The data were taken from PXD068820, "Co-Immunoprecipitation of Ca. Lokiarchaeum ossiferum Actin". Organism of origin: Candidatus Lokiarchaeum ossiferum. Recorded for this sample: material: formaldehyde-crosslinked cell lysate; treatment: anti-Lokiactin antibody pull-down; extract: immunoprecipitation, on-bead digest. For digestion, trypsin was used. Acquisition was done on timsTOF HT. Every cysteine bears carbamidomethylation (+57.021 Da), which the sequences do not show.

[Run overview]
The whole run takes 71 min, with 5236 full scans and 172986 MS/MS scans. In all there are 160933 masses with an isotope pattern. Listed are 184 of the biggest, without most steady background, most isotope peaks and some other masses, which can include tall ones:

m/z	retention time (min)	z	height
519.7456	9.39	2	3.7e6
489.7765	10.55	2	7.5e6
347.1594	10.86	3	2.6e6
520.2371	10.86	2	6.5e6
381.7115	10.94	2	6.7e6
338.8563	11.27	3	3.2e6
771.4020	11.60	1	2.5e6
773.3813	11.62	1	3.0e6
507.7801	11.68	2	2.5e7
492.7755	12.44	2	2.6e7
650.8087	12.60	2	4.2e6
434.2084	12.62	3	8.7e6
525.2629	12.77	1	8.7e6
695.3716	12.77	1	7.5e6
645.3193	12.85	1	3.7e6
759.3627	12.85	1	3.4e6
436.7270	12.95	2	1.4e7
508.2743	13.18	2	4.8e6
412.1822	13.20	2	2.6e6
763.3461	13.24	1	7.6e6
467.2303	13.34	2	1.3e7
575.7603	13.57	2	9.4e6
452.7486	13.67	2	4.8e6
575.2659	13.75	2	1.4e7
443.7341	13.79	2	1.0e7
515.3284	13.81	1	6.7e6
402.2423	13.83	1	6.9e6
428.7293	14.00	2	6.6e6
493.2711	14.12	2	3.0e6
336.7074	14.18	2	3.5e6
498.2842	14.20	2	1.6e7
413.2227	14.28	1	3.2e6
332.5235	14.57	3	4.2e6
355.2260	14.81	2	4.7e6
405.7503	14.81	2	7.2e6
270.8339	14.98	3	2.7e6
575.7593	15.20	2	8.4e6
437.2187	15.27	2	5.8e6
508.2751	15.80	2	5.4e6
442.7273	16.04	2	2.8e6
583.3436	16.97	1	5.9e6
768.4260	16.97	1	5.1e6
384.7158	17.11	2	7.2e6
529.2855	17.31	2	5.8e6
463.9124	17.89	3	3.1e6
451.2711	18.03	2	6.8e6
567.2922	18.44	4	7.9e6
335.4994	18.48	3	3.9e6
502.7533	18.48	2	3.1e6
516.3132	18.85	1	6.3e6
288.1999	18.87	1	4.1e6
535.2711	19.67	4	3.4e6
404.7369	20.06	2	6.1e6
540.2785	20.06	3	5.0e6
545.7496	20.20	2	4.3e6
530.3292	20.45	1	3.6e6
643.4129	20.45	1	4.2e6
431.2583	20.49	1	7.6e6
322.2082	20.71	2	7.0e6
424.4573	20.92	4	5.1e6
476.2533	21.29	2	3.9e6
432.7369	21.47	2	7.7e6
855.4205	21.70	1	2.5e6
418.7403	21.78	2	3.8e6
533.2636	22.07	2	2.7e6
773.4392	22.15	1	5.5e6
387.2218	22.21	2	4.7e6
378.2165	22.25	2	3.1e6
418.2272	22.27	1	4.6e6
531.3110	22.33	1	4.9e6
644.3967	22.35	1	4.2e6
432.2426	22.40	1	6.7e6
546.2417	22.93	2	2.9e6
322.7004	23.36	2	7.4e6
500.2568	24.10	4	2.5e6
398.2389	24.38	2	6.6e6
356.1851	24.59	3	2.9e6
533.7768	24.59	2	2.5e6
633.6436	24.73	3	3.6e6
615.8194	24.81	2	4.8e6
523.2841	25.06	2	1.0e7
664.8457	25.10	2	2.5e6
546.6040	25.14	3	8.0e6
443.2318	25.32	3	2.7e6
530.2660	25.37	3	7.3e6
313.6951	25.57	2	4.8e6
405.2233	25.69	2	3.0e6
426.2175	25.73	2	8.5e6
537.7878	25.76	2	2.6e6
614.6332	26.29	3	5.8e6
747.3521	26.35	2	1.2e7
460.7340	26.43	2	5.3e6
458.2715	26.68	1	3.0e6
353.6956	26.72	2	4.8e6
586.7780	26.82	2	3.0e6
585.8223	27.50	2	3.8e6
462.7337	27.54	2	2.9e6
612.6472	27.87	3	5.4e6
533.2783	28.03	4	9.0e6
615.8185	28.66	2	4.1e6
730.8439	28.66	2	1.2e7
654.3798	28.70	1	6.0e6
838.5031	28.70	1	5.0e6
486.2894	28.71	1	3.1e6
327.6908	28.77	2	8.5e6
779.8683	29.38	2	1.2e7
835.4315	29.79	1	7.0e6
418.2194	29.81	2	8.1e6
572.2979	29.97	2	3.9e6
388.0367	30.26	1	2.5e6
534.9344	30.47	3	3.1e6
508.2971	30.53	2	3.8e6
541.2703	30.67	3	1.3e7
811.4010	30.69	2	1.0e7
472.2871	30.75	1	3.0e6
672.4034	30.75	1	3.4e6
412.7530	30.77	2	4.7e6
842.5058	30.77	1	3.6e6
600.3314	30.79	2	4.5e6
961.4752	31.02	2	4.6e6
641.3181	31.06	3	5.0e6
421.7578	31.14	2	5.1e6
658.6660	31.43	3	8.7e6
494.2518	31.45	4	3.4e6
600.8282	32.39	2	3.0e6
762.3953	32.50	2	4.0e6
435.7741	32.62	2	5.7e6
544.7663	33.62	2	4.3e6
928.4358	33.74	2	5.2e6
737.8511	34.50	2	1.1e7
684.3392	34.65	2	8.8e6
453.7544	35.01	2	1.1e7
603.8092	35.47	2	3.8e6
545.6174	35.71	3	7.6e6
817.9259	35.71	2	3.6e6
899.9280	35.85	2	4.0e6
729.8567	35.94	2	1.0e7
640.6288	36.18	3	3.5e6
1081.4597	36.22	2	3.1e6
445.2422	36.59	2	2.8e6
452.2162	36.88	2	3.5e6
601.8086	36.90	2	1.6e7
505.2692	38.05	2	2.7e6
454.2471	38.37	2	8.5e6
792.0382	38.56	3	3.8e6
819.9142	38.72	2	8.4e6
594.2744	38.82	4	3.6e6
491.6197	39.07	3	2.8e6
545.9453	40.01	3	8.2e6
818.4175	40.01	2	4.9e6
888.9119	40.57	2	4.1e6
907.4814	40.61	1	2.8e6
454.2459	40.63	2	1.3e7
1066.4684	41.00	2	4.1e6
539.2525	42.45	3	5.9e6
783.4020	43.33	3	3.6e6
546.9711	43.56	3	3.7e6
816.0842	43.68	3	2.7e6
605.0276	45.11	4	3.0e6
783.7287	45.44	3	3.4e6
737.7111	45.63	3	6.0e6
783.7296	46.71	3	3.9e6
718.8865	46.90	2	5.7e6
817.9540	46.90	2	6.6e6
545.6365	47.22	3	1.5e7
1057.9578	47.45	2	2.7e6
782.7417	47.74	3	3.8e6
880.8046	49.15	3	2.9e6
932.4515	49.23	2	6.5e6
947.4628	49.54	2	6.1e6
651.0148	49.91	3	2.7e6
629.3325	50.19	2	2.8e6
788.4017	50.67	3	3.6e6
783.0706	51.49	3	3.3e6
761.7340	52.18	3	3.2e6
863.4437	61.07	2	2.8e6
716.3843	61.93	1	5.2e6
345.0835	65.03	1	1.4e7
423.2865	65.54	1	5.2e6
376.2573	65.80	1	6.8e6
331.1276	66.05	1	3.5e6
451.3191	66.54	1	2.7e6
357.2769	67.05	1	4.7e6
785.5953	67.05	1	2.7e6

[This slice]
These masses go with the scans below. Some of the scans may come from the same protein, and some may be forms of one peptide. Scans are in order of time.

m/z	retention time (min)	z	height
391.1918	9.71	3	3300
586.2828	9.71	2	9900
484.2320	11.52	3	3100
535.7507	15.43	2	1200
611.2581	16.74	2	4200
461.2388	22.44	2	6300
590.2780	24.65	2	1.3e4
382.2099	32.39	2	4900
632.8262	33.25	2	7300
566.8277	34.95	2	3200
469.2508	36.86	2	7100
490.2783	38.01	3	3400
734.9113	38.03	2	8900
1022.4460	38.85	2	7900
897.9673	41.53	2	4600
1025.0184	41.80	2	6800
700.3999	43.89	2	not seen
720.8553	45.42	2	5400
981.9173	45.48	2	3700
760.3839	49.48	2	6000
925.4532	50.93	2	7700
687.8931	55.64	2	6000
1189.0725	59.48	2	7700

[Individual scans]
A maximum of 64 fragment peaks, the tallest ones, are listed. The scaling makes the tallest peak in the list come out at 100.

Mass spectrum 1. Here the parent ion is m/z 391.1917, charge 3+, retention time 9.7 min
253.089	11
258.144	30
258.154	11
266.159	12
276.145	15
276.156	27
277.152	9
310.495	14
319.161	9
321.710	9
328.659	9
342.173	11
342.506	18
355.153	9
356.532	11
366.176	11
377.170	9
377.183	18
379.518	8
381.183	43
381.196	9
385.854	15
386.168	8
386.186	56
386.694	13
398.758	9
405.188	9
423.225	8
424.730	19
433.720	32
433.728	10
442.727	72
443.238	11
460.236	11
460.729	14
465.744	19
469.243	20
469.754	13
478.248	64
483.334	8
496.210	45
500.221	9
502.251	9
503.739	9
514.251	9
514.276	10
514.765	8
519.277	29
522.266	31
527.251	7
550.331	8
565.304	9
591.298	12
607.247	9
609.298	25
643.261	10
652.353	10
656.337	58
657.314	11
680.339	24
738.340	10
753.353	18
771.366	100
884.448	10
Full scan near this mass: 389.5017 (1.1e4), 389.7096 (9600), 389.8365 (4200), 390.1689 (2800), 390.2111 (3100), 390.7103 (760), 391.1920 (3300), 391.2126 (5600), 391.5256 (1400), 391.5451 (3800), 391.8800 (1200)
Top candidate: ESAIDHKDEK
Reliability: 99%
Source protein: Chromosome partition protein Smc (NEF87_002810, A0ABY6HSP0)
Fragment ions: 276.16 is y2; 519.28 is y4; 656.34 is y5; 771.37 is y6; 386.19 is y6²⁺; 884.45 is y7; 442.73 is y7²⁺; 478.25 is y8²⁺; 258.14 is y2-H2O; 502.25 is y4-NH3; 753.35 is y6-H2O; 377.18 is y6-H2O²⁺; 433.72 is y7-H2O²⁺; 469.24 is y8-H2O²⁺; 366.18 is int. IDH

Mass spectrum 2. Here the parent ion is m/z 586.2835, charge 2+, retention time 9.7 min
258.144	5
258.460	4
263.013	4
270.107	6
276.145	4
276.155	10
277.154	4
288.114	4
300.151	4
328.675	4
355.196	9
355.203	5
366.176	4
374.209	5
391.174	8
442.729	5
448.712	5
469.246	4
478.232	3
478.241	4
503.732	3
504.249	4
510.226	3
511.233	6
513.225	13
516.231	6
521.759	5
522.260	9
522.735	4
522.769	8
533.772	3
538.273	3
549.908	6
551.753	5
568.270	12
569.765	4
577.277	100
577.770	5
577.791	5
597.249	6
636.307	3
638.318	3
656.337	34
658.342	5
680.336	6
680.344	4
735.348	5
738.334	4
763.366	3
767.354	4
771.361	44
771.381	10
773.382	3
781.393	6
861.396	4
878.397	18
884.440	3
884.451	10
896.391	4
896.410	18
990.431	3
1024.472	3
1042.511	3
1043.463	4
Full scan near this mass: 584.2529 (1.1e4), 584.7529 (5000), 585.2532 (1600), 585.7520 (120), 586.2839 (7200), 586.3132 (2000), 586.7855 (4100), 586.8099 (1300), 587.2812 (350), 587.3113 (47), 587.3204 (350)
The same neutral mass as scan 1, at another charge and at about the same time. Shared peaks include scan 1's y2, y5, y6, y7, y7²⁺ and y8²⁺.
Top candidate: ESAIDHKDEK
Reliability: 99%
Source protein: Chromosome partition protein Smc (NEF87_002810, A0ABY6HSP0)
Fragment ions: 276.16 is y2; 656.34 is y5; 328.68 is y5²⁺; 771.36 is y6; 884.45 is y7; 442.73 is y7²⁺; 478.24 is y8²⁺; 1042.51 is y9; 521.76 is y9²⁺; 288.11 is b3; 516.23 is b5; 781.39 is b7; 896.41 is b8; 448.71 is b8²⁺; 513.23 is b9²⁺; 258.14 is y2-H2O; 638.32 is y5-H2O; 469.25 is y8-H2O²⁺; 270.11 is b3-H2O; 763.37 is b7-H2O; 878.40 is b8-H2O; 577.28 is p-H2O²⁺; 577.77 is p-NH3²⁺; 366.18 is int. IDH

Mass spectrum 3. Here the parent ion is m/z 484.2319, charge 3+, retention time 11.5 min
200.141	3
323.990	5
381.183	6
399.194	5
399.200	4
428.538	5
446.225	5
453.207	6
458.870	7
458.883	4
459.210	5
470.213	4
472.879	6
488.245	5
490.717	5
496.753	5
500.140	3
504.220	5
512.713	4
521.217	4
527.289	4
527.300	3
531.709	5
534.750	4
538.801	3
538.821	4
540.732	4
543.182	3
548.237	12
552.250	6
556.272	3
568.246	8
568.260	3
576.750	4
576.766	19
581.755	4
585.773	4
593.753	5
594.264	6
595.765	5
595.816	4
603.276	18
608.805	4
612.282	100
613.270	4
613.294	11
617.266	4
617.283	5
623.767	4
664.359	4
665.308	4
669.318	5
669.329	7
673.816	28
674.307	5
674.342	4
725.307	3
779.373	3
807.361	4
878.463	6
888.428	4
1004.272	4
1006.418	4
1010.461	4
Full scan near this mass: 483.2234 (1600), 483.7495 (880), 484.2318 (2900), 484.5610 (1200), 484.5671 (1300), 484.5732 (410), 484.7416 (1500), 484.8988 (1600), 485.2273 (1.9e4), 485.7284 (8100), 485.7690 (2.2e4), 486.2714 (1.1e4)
Top candidate: NLACNVDHKHDK
Reliability: 99%
Source protein: Chromosome partition protein Smc (NEF87_002810, A0ABY6HSP0)
Fragment ions: 399.20 is y3; 527.29 is y4; 664.36 is y5; 779.37 is y6; 878.46 is y7; 496.75 is y8²⁺; 576.77 is y9²⁺; 612.28 is y10²⁺; 459.21 is b4; 381.18 is y3-H2O; 488.25 is y8-NH3²⁺; 568.25 is y9-NH3²⁺; 603.28 is y10-H2O²⁺; 200.14 is a2

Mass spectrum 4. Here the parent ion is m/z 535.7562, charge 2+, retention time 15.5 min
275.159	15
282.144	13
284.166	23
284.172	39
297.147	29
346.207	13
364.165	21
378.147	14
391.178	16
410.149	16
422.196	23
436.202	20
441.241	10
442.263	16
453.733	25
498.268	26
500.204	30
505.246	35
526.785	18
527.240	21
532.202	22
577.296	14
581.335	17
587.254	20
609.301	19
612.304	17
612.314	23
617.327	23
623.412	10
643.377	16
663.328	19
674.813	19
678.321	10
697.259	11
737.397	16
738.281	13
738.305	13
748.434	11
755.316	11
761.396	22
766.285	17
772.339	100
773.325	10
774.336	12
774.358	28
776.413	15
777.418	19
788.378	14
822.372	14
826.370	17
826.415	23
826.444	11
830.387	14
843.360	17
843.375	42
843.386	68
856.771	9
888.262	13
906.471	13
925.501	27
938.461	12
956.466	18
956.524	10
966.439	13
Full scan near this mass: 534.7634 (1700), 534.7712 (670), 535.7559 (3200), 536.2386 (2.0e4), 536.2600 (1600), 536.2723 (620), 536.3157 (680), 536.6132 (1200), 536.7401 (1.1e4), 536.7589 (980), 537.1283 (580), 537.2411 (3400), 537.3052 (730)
Top candidate: NLACNVDHK
Reliability: 99%
Source protein: Chromosome partition protein Smc (NEF87_002810, A0ABY6HSP0)
Fragment ions: 284.17 is y2; 498.27 is y4; 612.31 is y5; 772.34 is y6; 843.38 is y7; 422.20 is y7²⁺; 956.47 is y8; 755.32 is y6-NH3; 938.46 is y8-H2O; 282.14 is b3-NH3; 527.24 is p-NH3²⁺

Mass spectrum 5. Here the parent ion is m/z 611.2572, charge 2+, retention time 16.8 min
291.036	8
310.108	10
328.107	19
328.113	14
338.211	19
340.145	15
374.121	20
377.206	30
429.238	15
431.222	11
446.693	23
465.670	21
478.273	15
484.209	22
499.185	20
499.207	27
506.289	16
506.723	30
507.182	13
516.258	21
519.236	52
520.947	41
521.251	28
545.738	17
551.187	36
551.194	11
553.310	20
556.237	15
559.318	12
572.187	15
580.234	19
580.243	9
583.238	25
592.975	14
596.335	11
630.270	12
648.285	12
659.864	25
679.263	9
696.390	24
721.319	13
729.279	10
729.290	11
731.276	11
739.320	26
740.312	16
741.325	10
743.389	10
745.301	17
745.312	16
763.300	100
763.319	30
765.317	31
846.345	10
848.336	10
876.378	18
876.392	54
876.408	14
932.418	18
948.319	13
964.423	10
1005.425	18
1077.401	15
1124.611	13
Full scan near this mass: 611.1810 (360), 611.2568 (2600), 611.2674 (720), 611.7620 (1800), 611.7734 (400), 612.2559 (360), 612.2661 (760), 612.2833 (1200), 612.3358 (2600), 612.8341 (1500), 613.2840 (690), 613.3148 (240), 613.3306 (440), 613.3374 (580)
Top candidate: ESELDEEDQK
Reliability: 99%
Source protein: Methionine--tRNA ligase (metG, A0ABY6HJV0)
Fragment ions: 519.24 is y4; 648.29 is y5; 763.32 is y6; 876.39 is y7; 1005.43 is y8; 630.27 is y5-H2O; 745.30 is y6-H2O; 328.11 is b3-H2O

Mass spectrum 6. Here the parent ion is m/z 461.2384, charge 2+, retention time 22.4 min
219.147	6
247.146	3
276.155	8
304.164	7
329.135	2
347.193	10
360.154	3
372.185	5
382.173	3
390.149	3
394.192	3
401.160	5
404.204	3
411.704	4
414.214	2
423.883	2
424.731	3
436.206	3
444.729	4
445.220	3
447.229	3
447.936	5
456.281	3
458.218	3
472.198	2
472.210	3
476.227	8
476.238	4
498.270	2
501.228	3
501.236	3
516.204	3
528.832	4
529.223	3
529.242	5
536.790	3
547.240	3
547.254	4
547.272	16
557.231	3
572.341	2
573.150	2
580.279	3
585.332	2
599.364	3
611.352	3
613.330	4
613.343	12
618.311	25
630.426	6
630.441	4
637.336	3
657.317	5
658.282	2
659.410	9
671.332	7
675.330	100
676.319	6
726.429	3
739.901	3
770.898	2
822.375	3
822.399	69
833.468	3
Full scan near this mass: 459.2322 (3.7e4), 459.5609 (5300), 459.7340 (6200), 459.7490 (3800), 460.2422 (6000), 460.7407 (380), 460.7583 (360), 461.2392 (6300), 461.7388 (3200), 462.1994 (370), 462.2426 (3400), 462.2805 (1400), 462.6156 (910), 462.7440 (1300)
Top candidate: VFGAAEAEK
Reliability: 99%
Source protein: 3-hydroxypropionyl-coenzyme A dehydratase (NEF87_002967, A0ABY6HT37)
Fragment ions: 276.16 is y2; 347.19 is y3; 476.24 is y4; 547.27 is y5; 618.31 is y6; 675.33 is y7; 822.40 is y8; 411.70 is y8²⁺; 247.15 is b2; 304.16 is b3; 458.22 is y4-H2O; 657.32 is y7-H2O; 219.15 is a2

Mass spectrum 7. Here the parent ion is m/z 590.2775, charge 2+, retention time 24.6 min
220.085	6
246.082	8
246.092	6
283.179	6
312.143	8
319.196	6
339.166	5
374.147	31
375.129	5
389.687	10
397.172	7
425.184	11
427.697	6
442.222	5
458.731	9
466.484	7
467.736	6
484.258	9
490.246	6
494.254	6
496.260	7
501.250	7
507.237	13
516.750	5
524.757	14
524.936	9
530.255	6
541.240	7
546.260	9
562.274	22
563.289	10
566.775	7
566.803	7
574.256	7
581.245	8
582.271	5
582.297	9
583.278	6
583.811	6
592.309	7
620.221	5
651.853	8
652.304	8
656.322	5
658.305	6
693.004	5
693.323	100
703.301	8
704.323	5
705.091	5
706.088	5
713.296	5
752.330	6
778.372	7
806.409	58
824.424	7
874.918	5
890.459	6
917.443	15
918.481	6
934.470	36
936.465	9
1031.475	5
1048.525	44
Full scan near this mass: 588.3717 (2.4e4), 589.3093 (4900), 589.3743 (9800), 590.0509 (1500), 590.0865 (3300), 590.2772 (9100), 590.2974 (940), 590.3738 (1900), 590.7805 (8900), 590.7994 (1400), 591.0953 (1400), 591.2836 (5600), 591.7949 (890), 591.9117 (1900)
Top candidate: MNQIMNETAK
Reliability: 99%
Source protein: Chromosome partition protein Smc (NEF87_002810, A0ABY6HSP0)
Fragment ions: 319.20 is y3; 562.27 is y5; 693.32 is y6; 806.41 is y7; 934.47 is y8; 467.74 is y8²⁺; 1048.53 is y9; 524.76 is y9²⁺; 246.09 is b2; 374.15 is b3; 917.44 is y8-NH3; 458.73 is y8-H2O²⁺; 1031.48 is y9-NH3

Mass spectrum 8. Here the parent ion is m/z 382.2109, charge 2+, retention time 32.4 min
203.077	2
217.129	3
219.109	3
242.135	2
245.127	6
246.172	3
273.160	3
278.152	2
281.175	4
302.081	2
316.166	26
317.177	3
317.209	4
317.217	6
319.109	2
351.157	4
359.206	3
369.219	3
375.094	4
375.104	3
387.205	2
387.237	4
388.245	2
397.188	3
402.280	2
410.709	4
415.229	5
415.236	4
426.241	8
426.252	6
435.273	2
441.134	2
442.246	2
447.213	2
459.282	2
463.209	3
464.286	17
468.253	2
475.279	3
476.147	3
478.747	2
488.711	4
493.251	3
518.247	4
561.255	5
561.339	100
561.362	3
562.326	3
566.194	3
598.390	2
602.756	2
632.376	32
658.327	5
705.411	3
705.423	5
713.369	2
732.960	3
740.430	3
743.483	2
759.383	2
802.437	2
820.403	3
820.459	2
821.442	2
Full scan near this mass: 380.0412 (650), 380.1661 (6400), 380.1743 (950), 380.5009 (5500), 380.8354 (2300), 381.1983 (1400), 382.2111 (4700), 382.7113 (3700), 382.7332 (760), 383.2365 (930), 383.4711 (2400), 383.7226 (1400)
Top candidate: MAPFAVK
Reliability: 98%
Source protein: 3-hydroxypropionyl-coenzyme A dehydratase (NEF87_002967, A0ABY6HT37)
Fragment ions: 317.22 is y3; 464.29 is y4; 561.34 is y5; 281.18 is y5²⁺; 632.38 is y6; 447.21 is b4; 518.25 is b5; 245.13 is int. PF; 316.17 is int. APF; 387.21 is int. APFA; 415.24 is int. PFAV

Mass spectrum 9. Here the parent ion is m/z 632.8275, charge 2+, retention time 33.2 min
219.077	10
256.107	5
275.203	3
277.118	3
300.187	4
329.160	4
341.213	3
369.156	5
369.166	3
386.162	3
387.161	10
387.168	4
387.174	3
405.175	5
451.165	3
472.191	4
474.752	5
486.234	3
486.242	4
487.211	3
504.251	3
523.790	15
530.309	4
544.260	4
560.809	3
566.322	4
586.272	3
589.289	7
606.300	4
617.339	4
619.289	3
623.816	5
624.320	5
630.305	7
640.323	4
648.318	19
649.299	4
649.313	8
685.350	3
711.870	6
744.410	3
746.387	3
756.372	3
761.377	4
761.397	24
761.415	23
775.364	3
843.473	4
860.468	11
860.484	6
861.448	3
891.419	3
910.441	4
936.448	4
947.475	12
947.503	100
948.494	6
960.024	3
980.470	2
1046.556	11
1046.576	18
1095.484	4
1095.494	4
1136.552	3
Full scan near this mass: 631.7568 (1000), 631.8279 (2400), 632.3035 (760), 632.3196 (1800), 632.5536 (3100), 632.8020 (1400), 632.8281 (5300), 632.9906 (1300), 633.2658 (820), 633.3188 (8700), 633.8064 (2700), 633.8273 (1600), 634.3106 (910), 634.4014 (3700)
Top candidate: SMVSVLEDEKK
Reliability: 99%
Source protein: Chromosome partition protein Smc (NEF87_002810, A0ABY6HSP0)
Fragment ions: 275.20 is y2; 648.32 is y5; 761.40 is y6; 860.47 is y7; 947.50 is y8; 1046.58 is y9; 523.79 is y9²⁺; 219.08 is b2; 405.18 is b4; 504.25 is b5; 617.34 is b6; 746.39 is b7; 630.31 is y5-H2O; 387.17 is b4-H2O; 486.24 is b5-H2O; 623.82 is p-H2O²⁺; 624.32 is p-NH3²⁺

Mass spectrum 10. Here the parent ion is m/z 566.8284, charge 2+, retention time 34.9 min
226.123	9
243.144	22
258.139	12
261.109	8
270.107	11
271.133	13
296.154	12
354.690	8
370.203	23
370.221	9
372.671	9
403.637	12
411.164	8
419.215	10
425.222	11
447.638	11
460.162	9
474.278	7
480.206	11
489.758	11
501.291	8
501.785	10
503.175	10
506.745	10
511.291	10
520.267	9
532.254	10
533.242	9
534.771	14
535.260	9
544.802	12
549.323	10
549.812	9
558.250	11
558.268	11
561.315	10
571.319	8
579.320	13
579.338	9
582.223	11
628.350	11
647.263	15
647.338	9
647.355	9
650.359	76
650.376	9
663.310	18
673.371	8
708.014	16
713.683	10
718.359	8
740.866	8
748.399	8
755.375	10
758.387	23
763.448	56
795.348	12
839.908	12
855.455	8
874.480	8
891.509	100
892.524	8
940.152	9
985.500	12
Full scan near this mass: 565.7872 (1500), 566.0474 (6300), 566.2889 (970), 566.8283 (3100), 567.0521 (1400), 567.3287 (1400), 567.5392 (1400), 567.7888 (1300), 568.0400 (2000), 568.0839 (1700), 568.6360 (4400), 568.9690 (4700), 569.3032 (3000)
Top candidate: LQQIAQIYR
Reliability: 95%
Source protein: Uncharacterized protein (NEF87_000990, A0ABY6HMT1)
Fragment ions: 579.32 is y4; 650.36 is y5; 763.45 is y6; 891.51 is y7; 370.20 is b3; 561.32 is y4-H2O; 874.48 is y7-NH3

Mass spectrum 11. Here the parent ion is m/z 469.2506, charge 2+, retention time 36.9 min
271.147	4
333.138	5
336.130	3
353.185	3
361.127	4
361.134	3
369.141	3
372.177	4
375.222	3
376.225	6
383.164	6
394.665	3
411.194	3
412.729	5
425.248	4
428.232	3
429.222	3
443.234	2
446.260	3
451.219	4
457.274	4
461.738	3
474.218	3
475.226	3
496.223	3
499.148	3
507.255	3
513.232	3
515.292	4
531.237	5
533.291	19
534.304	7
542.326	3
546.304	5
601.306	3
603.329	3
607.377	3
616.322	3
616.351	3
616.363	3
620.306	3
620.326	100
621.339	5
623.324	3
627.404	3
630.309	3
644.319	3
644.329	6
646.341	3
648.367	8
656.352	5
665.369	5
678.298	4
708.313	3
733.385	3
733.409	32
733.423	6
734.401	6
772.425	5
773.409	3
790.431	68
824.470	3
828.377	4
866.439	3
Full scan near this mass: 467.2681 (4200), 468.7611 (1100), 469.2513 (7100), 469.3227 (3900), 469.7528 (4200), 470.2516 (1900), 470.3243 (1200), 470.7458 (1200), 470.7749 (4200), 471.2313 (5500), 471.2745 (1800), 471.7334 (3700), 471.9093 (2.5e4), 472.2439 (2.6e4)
Top candidate: FGISSADLK
Reliability: 99%
Source protein: Chromosome partition protein Smc (NEF87_002810, A0ABY6HSP0)
Fragment ions: 375.22 is y3; 446.26 is y4; 533.29 is y5; 620.33 is y6; 733.41 is y7; 790.43 is y8; 678.30 is b7; 772.43 is y8-H2O; 773.41 is y8-NH3; 361.13 is int. SSAD

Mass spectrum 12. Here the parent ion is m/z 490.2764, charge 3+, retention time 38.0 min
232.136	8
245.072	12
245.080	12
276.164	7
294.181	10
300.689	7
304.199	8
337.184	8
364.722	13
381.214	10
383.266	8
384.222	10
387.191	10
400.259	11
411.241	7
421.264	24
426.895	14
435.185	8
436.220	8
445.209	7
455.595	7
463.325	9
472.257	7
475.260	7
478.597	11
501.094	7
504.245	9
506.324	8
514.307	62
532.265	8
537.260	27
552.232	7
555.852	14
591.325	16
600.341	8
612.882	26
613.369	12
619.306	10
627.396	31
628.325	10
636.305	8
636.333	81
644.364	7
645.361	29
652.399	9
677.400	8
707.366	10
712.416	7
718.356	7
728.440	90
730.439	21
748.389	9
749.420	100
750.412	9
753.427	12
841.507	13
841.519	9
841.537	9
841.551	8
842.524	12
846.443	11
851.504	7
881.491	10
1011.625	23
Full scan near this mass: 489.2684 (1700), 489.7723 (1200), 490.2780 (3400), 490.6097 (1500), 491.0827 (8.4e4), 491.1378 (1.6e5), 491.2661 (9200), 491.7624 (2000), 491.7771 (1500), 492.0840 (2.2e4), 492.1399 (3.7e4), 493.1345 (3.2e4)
Top candidate: DENVGILTINRPK
Reliability: 99%
Source protein: 3-hydroxypropionyl-coenzyme A dehydratase (NEF87_002967, A0ABY6HT37)
Fragment ions: 400.26 is y3; 514.31 is y4; 627.40 is y5; 728.44 is y6; 364.72 is y6²⁺; 841.52 is y7; 421.26 is y7²⁺; 1011.63 is y9; 506.32 is y9²⁺; 555.85 is y10²⁺; 612.88 is y11²⁺; 677.40 is y12²⁺; 245.08 is b2; 383.27 is int. VGIL; 384.22 is int. NVGI

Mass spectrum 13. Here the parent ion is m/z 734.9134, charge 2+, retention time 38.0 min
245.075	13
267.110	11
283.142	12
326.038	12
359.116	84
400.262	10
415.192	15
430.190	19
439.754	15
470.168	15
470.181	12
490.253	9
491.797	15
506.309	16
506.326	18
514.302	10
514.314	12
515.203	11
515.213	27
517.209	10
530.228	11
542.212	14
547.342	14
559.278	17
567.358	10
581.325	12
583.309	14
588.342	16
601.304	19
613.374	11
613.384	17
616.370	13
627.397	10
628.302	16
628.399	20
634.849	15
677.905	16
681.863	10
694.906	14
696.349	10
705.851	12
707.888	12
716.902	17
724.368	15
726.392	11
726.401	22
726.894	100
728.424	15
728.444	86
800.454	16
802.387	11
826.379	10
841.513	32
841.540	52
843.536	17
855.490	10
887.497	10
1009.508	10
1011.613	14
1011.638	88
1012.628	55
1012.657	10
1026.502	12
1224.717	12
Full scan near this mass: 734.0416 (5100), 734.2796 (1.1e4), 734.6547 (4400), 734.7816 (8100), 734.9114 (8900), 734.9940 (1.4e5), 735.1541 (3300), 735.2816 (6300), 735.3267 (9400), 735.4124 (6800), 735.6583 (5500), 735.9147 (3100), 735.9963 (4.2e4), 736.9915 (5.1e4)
Same neutral mass as scan 12, at another charge and at about the same time. Recurring here: scan 12's b2, y3, y4, y5, y6, y7, y9 and y9²⁺.
Top candidate: DENVGILTINRPK
Reliability: 99%
Source protein: 3-hydroxypropionyl-coenzyme A dehydratase (NEF87_002967, A0ABY6HT37)
Fragment ions: 400.26 is y3; 514.31 is y4; 627.40 is y5; 728.44 is y6; 841.51 is y7; 1011.64 is y9; 506.33 is y9²⁺; 245.08 is b2; 359.12 is b3; 515.21 is b5; 628.30 is b6; 547.34 is y10-NH3²⁺; 724.37 is b7-NH3; 726.39 is p-NH3²⁺

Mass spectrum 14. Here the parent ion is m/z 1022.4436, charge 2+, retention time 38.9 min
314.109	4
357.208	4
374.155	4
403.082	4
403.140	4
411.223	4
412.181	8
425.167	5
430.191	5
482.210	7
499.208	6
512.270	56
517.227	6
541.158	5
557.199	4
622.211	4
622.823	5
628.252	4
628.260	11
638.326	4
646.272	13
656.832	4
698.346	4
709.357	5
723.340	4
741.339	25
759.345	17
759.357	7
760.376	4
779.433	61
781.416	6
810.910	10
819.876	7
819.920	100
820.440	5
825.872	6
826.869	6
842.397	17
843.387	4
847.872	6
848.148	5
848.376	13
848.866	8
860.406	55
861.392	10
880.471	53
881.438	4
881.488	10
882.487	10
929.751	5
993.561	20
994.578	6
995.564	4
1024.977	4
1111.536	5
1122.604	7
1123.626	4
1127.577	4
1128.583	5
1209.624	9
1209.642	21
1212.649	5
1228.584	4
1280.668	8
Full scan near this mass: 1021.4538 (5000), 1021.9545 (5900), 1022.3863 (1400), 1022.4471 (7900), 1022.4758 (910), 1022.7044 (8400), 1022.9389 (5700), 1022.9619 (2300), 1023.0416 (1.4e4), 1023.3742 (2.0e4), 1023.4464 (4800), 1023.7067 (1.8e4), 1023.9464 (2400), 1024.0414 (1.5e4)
Top candidate: unidentified

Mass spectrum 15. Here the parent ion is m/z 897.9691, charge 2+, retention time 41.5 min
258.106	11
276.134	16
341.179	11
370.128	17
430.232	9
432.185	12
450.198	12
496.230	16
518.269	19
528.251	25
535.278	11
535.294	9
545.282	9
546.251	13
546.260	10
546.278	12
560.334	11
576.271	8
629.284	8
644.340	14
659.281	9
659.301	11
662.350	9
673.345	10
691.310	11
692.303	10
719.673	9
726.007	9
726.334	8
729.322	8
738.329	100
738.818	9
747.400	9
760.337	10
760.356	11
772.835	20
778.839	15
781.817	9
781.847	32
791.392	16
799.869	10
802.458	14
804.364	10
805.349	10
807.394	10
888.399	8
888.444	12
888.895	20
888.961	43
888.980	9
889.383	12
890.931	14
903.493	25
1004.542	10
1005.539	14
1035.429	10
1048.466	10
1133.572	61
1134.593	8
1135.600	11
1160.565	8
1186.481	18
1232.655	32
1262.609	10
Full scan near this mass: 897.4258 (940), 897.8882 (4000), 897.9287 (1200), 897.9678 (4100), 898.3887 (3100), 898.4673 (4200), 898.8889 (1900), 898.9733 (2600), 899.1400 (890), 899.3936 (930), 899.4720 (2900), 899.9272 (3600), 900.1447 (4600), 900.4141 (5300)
Top candidate: QFSSIVETTNQTLQAK
Reliability: 90%
Source protein: Chromosome partition protein Smc (NEF87_002810, A0ABY6HSP0)
Fragment ions: 560.33 is y5; 903.49 is y8; 1004.54 is y9; 1133.57 is y10; 1232.66 is y11; 276.13 is b2; 450.20 is b4; 662.35 is b6; 791.39 is b7; 432.19 is b4-H2O; 545.28 is b5-H2O; 546.26 is b5-NH3; 644.34 is b6-H2O; 888.96 is p-H2O²⁺

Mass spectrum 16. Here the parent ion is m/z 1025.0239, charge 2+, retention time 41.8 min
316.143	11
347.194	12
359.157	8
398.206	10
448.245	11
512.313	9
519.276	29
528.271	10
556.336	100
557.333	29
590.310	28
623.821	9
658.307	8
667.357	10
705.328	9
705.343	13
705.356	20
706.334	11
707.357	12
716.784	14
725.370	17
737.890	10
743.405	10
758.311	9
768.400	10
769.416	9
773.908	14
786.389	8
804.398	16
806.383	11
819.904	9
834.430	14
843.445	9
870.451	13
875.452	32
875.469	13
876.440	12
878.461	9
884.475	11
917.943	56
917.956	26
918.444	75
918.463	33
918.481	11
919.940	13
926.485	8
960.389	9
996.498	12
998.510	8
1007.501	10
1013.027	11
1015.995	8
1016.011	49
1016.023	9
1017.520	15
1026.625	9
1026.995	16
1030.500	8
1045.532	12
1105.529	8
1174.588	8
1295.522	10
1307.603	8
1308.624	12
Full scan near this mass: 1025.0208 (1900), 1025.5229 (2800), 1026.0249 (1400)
Top candidate: none found

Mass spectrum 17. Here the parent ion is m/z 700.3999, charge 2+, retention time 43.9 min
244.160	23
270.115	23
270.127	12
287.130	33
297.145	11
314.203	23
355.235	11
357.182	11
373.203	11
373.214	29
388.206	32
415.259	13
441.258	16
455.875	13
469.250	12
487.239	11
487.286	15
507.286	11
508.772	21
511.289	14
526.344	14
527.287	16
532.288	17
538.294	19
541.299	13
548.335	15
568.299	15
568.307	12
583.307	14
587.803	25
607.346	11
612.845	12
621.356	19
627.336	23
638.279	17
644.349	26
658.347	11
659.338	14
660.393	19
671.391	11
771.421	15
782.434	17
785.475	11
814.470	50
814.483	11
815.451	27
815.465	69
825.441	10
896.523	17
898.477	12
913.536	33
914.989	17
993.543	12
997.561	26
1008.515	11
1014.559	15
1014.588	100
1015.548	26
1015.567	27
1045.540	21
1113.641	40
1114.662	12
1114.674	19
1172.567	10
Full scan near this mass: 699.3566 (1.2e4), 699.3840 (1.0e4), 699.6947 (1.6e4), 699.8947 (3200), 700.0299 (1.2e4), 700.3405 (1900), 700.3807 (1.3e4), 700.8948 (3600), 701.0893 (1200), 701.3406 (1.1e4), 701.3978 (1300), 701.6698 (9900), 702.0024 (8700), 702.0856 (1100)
Top candidate: GTQVTVLTNLEPK
Reliability: 85%
Competing matches: something unlisted (15%)
Source protein: Methionine--tRNA ligase (metG, A0ABY6HJV0)
Fragment ions: 373.20 is y3; 814.47 is y7; 913.54 is y8; 1014.59 is y9; 1113.64 is y10; 621.36 is y11²⁺; 287.13 is b3; 583.31 is y5-NH3; 896.52 is y8-NH3; 997.56 is y9-NH3; 612.85 is y11-NH3²⁺; 568.31 is b6-H2O; 782.43 is b8-H2O; 314.20 is int. TVL

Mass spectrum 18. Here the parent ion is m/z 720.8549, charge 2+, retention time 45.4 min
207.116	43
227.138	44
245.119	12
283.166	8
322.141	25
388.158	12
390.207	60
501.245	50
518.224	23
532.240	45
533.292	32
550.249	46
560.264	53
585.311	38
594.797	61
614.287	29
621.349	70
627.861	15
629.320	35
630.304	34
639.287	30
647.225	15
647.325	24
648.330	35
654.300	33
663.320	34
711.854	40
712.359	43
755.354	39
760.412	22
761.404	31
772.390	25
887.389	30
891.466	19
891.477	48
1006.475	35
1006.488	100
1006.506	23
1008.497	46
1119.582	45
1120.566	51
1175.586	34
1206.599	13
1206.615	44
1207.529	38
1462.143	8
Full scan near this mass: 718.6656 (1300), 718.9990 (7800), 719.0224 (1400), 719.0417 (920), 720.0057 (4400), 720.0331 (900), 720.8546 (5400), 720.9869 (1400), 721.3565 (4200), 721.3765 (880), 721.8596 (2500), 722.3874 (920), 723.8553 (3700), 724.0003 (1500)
Top candidate: AYSIDMINVTDAK
Reliability: 99%
Source protein: Small ribosomal subunit protein eS8 (rps8e, A0ABY6HYK7)
Fragment ions: 533.29 is y5; 647.33 is y6; 760.41 is y7; 891.47 is y8; 1006.49 is y9; 1119.58 is y10; 1206.60 is y11; 322.14 is b3; 550.25 is b5; 629.32 is y6-H2O; 630.30 is y6-NH3; 594.80 is y11-H2O²⁺; 532.24 is b5-H2O; 207.12 is a2; 711.85 is p-H2O²⁺; 712.36 is p-H2O²⁺ isotope

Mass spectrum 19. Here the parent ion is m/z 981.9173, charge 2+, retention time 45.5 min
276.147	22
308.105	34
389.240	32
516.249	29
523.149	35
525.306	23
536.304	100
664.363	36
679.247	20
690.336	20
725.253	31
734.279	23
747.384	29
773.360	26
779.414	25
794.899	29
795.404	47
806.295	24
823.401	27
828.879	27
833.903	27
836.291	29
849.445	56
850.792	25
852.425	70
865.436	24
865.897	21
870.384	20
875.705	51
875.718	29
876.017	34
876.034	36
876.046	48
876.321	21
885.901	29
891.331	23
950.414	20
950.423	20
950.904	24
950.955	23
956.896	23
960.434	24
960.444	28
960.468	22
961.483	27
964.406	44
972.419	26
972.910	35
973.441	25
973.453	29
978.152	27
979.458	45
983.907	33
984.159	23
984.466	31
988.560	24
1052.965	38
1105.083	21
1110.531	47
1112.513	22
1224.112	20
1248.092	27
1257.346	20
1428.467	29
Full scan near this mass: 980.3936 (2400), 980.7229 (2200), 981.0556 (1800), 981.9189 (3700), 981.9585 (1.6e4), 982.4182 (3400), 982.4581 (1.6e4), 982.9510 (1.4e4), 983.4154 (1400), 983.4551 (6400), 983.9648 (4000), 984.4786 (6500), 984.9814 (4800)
Top candidate: CFSTNDQEEGMGAFLEK
Reliability: 99%
Source protein: 3-hydroxypropionyl-coenzyme A dehydratase (NEF87_002967, A0ABY6HT37)
Fragment ions: 389.24 is y3; 536.30 is y4; 664.36 is y6; 795.40 is y7; 852.43 is y8; 308.11 is b2; 725.25 is b6; 836.29 is b7-NH3; 972.91 is p-H2O²⁺

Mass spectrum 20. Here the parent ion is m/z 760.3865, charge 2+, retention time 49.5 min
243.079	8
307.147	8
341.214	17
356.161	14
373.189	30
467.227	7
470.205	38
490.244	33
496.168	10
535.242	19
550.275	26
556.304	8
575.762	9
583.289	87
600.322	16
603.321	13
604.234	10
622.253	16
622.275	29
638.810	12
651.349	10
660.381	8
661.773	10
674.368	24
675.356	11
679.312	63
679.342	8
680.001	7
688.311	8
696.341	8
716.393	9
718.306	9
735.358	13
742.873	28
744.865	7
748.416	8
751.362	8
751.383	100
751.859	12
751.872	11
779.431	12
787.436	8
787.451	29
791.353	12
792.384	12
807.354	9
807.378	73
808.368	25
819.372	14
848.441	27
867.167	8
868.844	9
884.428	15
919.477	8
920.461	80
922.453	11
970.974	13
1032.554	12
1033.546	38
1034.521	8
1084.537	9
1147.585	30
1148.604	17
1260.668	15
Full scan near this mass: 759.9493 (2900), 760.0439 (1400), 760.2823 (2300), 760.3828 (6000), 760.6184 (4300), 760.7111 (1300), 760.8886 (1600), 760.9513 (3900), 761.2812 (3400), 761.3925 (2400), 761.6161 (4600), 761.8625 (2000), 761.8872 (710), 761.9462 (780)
Top candidate: QMLNLLQENNFR
Reliability: 99%
Source protein: Chromosome partition protein Smc (NEF87_002810, A0ABY6HSP0)
Fragment ions: 550.28 is y4; 679.31 is y5; 807.38 is y6; 920.46 is y7; 1033.55 is y8; 1147.59 is y9; 1260.67 is y10; 373.19 is b3; 600.32 is b5; 1084.54 is b9; 243.08 is b2-NH3; 356.16 is b3-NH3; 470.21 is b4-NH3; 583.29 is b5-NH3; 751.38 is p-H2O²⁺; 751.87 is p-NH3²⁺

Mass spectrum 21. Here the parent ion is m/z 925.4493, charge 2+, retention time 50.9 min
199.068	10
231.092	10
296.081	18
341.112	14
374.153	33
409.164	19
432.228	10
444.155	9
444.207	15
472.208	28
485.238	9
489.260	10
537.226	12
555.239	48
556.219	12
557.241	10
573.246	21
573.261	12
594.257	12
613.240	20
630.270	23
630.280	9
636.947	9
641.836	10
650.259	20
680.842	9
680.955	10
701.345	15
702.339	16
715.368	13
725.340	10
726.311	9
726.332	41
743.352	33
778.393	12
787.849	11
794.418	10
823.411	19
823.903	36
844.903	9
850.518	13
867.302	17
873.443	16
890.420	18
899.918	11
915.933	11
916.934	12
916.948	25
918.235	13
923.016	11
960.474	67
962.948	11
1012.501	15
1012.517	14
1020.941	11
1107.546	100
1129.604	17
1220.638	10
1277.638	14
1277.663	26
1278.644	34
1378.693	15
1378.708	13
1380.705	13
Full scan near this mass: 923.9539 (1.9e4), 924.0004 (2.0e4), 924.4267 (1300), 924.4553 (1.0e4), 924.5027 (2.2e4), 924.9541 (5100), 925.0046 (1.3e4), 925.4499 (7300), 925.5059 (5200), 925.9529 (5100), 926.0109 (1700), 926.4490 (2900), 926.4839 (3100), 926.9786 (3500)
Top candidate: EDNITGIFSNNEELVR
Reliability: 90%
Source protein: Chromosome partition protein Smc (NEF87_002810, A0ABY6HSP0)
Fragment ions: 873.44 is y7; 960.47 is y8; 1107.55 is y9; 1220.64 is y10; 1277.64 is y11; 1378.69 is y12; 472.21 is b4; 573.25 is b5; 630.27 is b6; 743.35 is b7; 890.42 is b8; 680.84 is y12-H2O²⁺; 794.42 is y14-H2O²⁺; 341.11 is b3-H2O; 555.24 is b5-H2O; 556.22 is b5-NH3; 613.24 is b6-NH3; 725.34 is b7-H2O; 726.33 is b7-NH3; 444.21 is a4; 916.93 is p-NH3²⁺

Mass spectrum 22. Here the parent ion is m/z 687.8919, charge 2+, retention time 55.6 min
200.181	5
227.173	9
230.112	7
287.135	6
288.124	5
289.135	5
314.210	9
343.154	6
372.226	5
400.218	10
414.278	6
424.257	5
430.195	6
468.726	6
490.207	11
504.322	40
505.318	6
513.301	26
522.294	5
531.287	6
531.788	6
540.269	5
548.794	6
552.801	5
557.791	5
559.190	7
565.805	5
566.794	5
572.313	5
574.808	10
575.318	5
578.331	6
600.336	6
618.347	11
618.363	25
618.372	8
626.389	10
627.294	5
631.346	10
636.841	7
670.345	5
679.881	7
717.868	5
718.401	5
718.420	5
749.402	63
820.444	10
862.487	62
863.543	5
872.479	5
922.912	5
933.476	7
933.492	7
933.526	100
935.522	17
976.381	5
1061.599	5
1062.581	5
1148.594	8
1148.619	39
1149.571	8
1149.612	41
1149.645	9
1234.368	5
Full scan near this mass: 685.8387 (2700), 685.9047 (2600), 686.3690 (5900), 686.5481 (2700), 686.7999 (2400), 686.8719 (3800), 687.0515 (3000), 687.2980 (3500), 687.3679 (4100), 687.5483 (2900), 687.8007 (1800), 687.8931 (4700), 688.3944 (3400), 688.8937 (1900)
Top candidate: LLSQAIMNPFIK
Reliability: 99%
Source protein: Chromosome partition protein Smc (NEF87_002810, A0ABY6HSP0)
Fragment ions: 504.32 is y4; 618.36 is y5; 749.40 is y6; 862.49 is y7; 933.53 is y8; 1061.60 is y9; 531.29 is y9²⁺; 1148.62 is y10; 574.81 is y10²⁺; 631.35 is y11²⁺; 227.17 is b2; 314.21 is b3; 513.30 is b5; 626.39 is b6; 565.81 is y10-H2O²⁺; 424.26 is b4-H2O; 287.14 is int. SQA; 400.22 is int. LSQA; 531.79 is y9²⁺ isotope; 1149.61 is y10 isotope

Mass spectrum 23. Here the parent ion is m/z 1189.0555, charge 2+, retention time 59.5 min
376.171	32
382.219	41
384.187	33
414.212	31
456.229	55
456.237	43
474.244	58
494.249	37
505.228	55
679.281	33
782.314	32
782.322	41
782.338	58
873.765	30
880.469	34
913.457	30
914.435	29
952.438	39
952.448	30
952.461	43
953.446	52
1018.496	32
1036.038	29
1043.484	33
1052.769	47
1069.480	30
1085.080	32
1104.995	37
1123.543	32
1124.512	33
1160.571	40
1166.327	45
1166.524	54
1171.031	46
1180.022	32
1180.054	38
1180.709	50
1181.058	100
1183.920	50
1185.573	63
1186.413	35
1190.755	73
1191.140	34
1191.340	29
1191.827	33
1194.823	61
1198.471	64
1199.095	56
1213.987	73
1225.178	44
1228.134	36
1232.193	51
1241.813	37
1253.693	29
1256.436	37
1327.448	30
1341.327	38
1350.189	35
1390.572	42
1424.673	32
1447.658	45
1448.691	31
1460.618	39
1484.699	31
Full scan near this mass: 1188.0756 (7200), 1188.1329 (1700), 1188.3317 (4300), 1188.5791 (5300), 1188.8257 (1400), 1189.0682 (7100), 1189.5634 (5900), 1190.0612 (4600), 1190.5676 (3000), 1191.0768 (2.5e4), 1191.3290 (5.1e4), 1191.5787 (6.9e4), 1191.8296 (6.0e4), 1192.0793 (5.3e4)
Top candidate: QLTMPFNVSSTEFLNYENDK
Reliability: 60%
Competing matches: something unlisted (40%)
Source protein: Methionine--tRNA ligase (metG, A0ABY6HJV0), if the peptide is right
Fragment ions: 505.23 is y4; 782.34 is y6; 952.44 is y16²⁺; 474.24 is b4; 1018.50 is b9; 456.23 is b4-H2O; 913.46 is b8-H2O; 914.44 is b8-NH3; 1180.05 is p-H2O²⁺

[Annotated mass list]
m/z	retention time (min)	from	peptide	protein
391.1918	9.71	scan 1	ESAIDHKDEK	Chromosome partition protein Smc (A0ABY6HSP0)
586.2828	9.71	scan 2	ESAIDHKDEK	Chromosome partition protein Smc (A0ABY6HSP0)
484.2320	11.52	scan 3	NLACNVDHKHDK	Chromosome partition protein Smc (A0ABY6HSP0)
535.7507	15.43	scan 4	NLACNVDHK	Chromosome partition protein Smc (A0ABY6HSP0)
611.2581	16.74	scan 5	ESELDEEDQK	metG
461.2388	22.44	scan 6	VFGAAEAEK	3-hydroxypropionyl-coenzyme A dehydratase (A0ABY6HT37)
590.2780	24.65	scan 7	MNQIMNETAK	Chromosome partition protein Smc (A0ABY6HSP0)
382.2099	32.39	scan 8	MAPFAVK	3-hydroxypropionyl-coenzyme A dehydratase (A0ABY6HT37)
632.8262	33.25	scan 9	SMVSVLEDEKK	Chromosome partition protein Smc (A0ABY6HSP0)
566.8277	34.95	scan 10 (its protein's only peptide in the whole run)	LQQIAQIYR	Uncharacterized protein (A0ABY6HMT1) (rests on one peptide)
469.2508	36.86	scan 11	FGISSADLK	Chromosome partition protein Smc (A0ABY6HSP0)
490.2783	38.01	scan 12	DENVGILTINRPK	3-hydroxypropionyl-coenzyme A dehydratase (A0ABY6HT37)
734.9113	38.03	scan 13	DENVGILTINRPK	3-hydroxypropionyl-coenzyme A dehydratase (A0ABY6HT37)
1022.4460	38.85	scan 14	not assigned	-
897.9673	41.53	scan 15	QFSSIVETTNQTLQAK	Chromosome partition protein Smc (A0ABY6HSP0)
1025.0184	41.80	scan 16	not assigned	-
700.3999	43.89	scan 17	GTQVTVLTNLEPK	metG
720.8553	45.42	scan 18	AYSIDMINVTDAK	rps8e
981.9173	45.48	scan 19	CFSTNDQEEGMGAFLEK	3-hydroxypropionyl-coenzyme A dehydratase (A0ABY6HT37)
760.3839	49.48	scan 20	QMLNLLQENNFR	Chromosome partition protein Smc (A0ABY6HSP0)
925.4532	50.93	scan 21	EDNITGIFSNNEELVR	Chromosome partition protein Smc (A0ABY6HSP0)
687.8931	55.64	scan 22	LLSQAIMNPFIK	Chromosome partition protein Smc (A0ABY6HSP0)
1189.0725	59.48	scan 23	QLTMPFNVSSTEFLNYENDK (uncertain)	metG, if the peptide is right

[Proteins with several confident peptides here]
- Scans 1, 2, 3, 4, 7, 9, 11, 15, 20, 21 and 22: 10 peptides of Chromosome partition protein Smc (NEF87_002810, A0ABY6HSP0). These scans cover residues 25-34, 42-51, 61-71, 93-108, 242-250, 360-383 and 411-438 of its 443 residues.
- Scans 5 and 17: 2 peptides of Methionine--tRNA ligase (metG, A0ABY6HJV0). These scans cover residues 424-433 and 654-666 of its 703 residues. Scan 23 may belong here too.
- Scans 6, 8, 12, 13 and 19: 4 peptides of 3-hydroxypropionyl-coenzyme A dehydratase (NEF87_002967, A0ABY6HT37). These scans cover residues 11-23, 166-174, 201-207 and 235-251 of its 259 residues.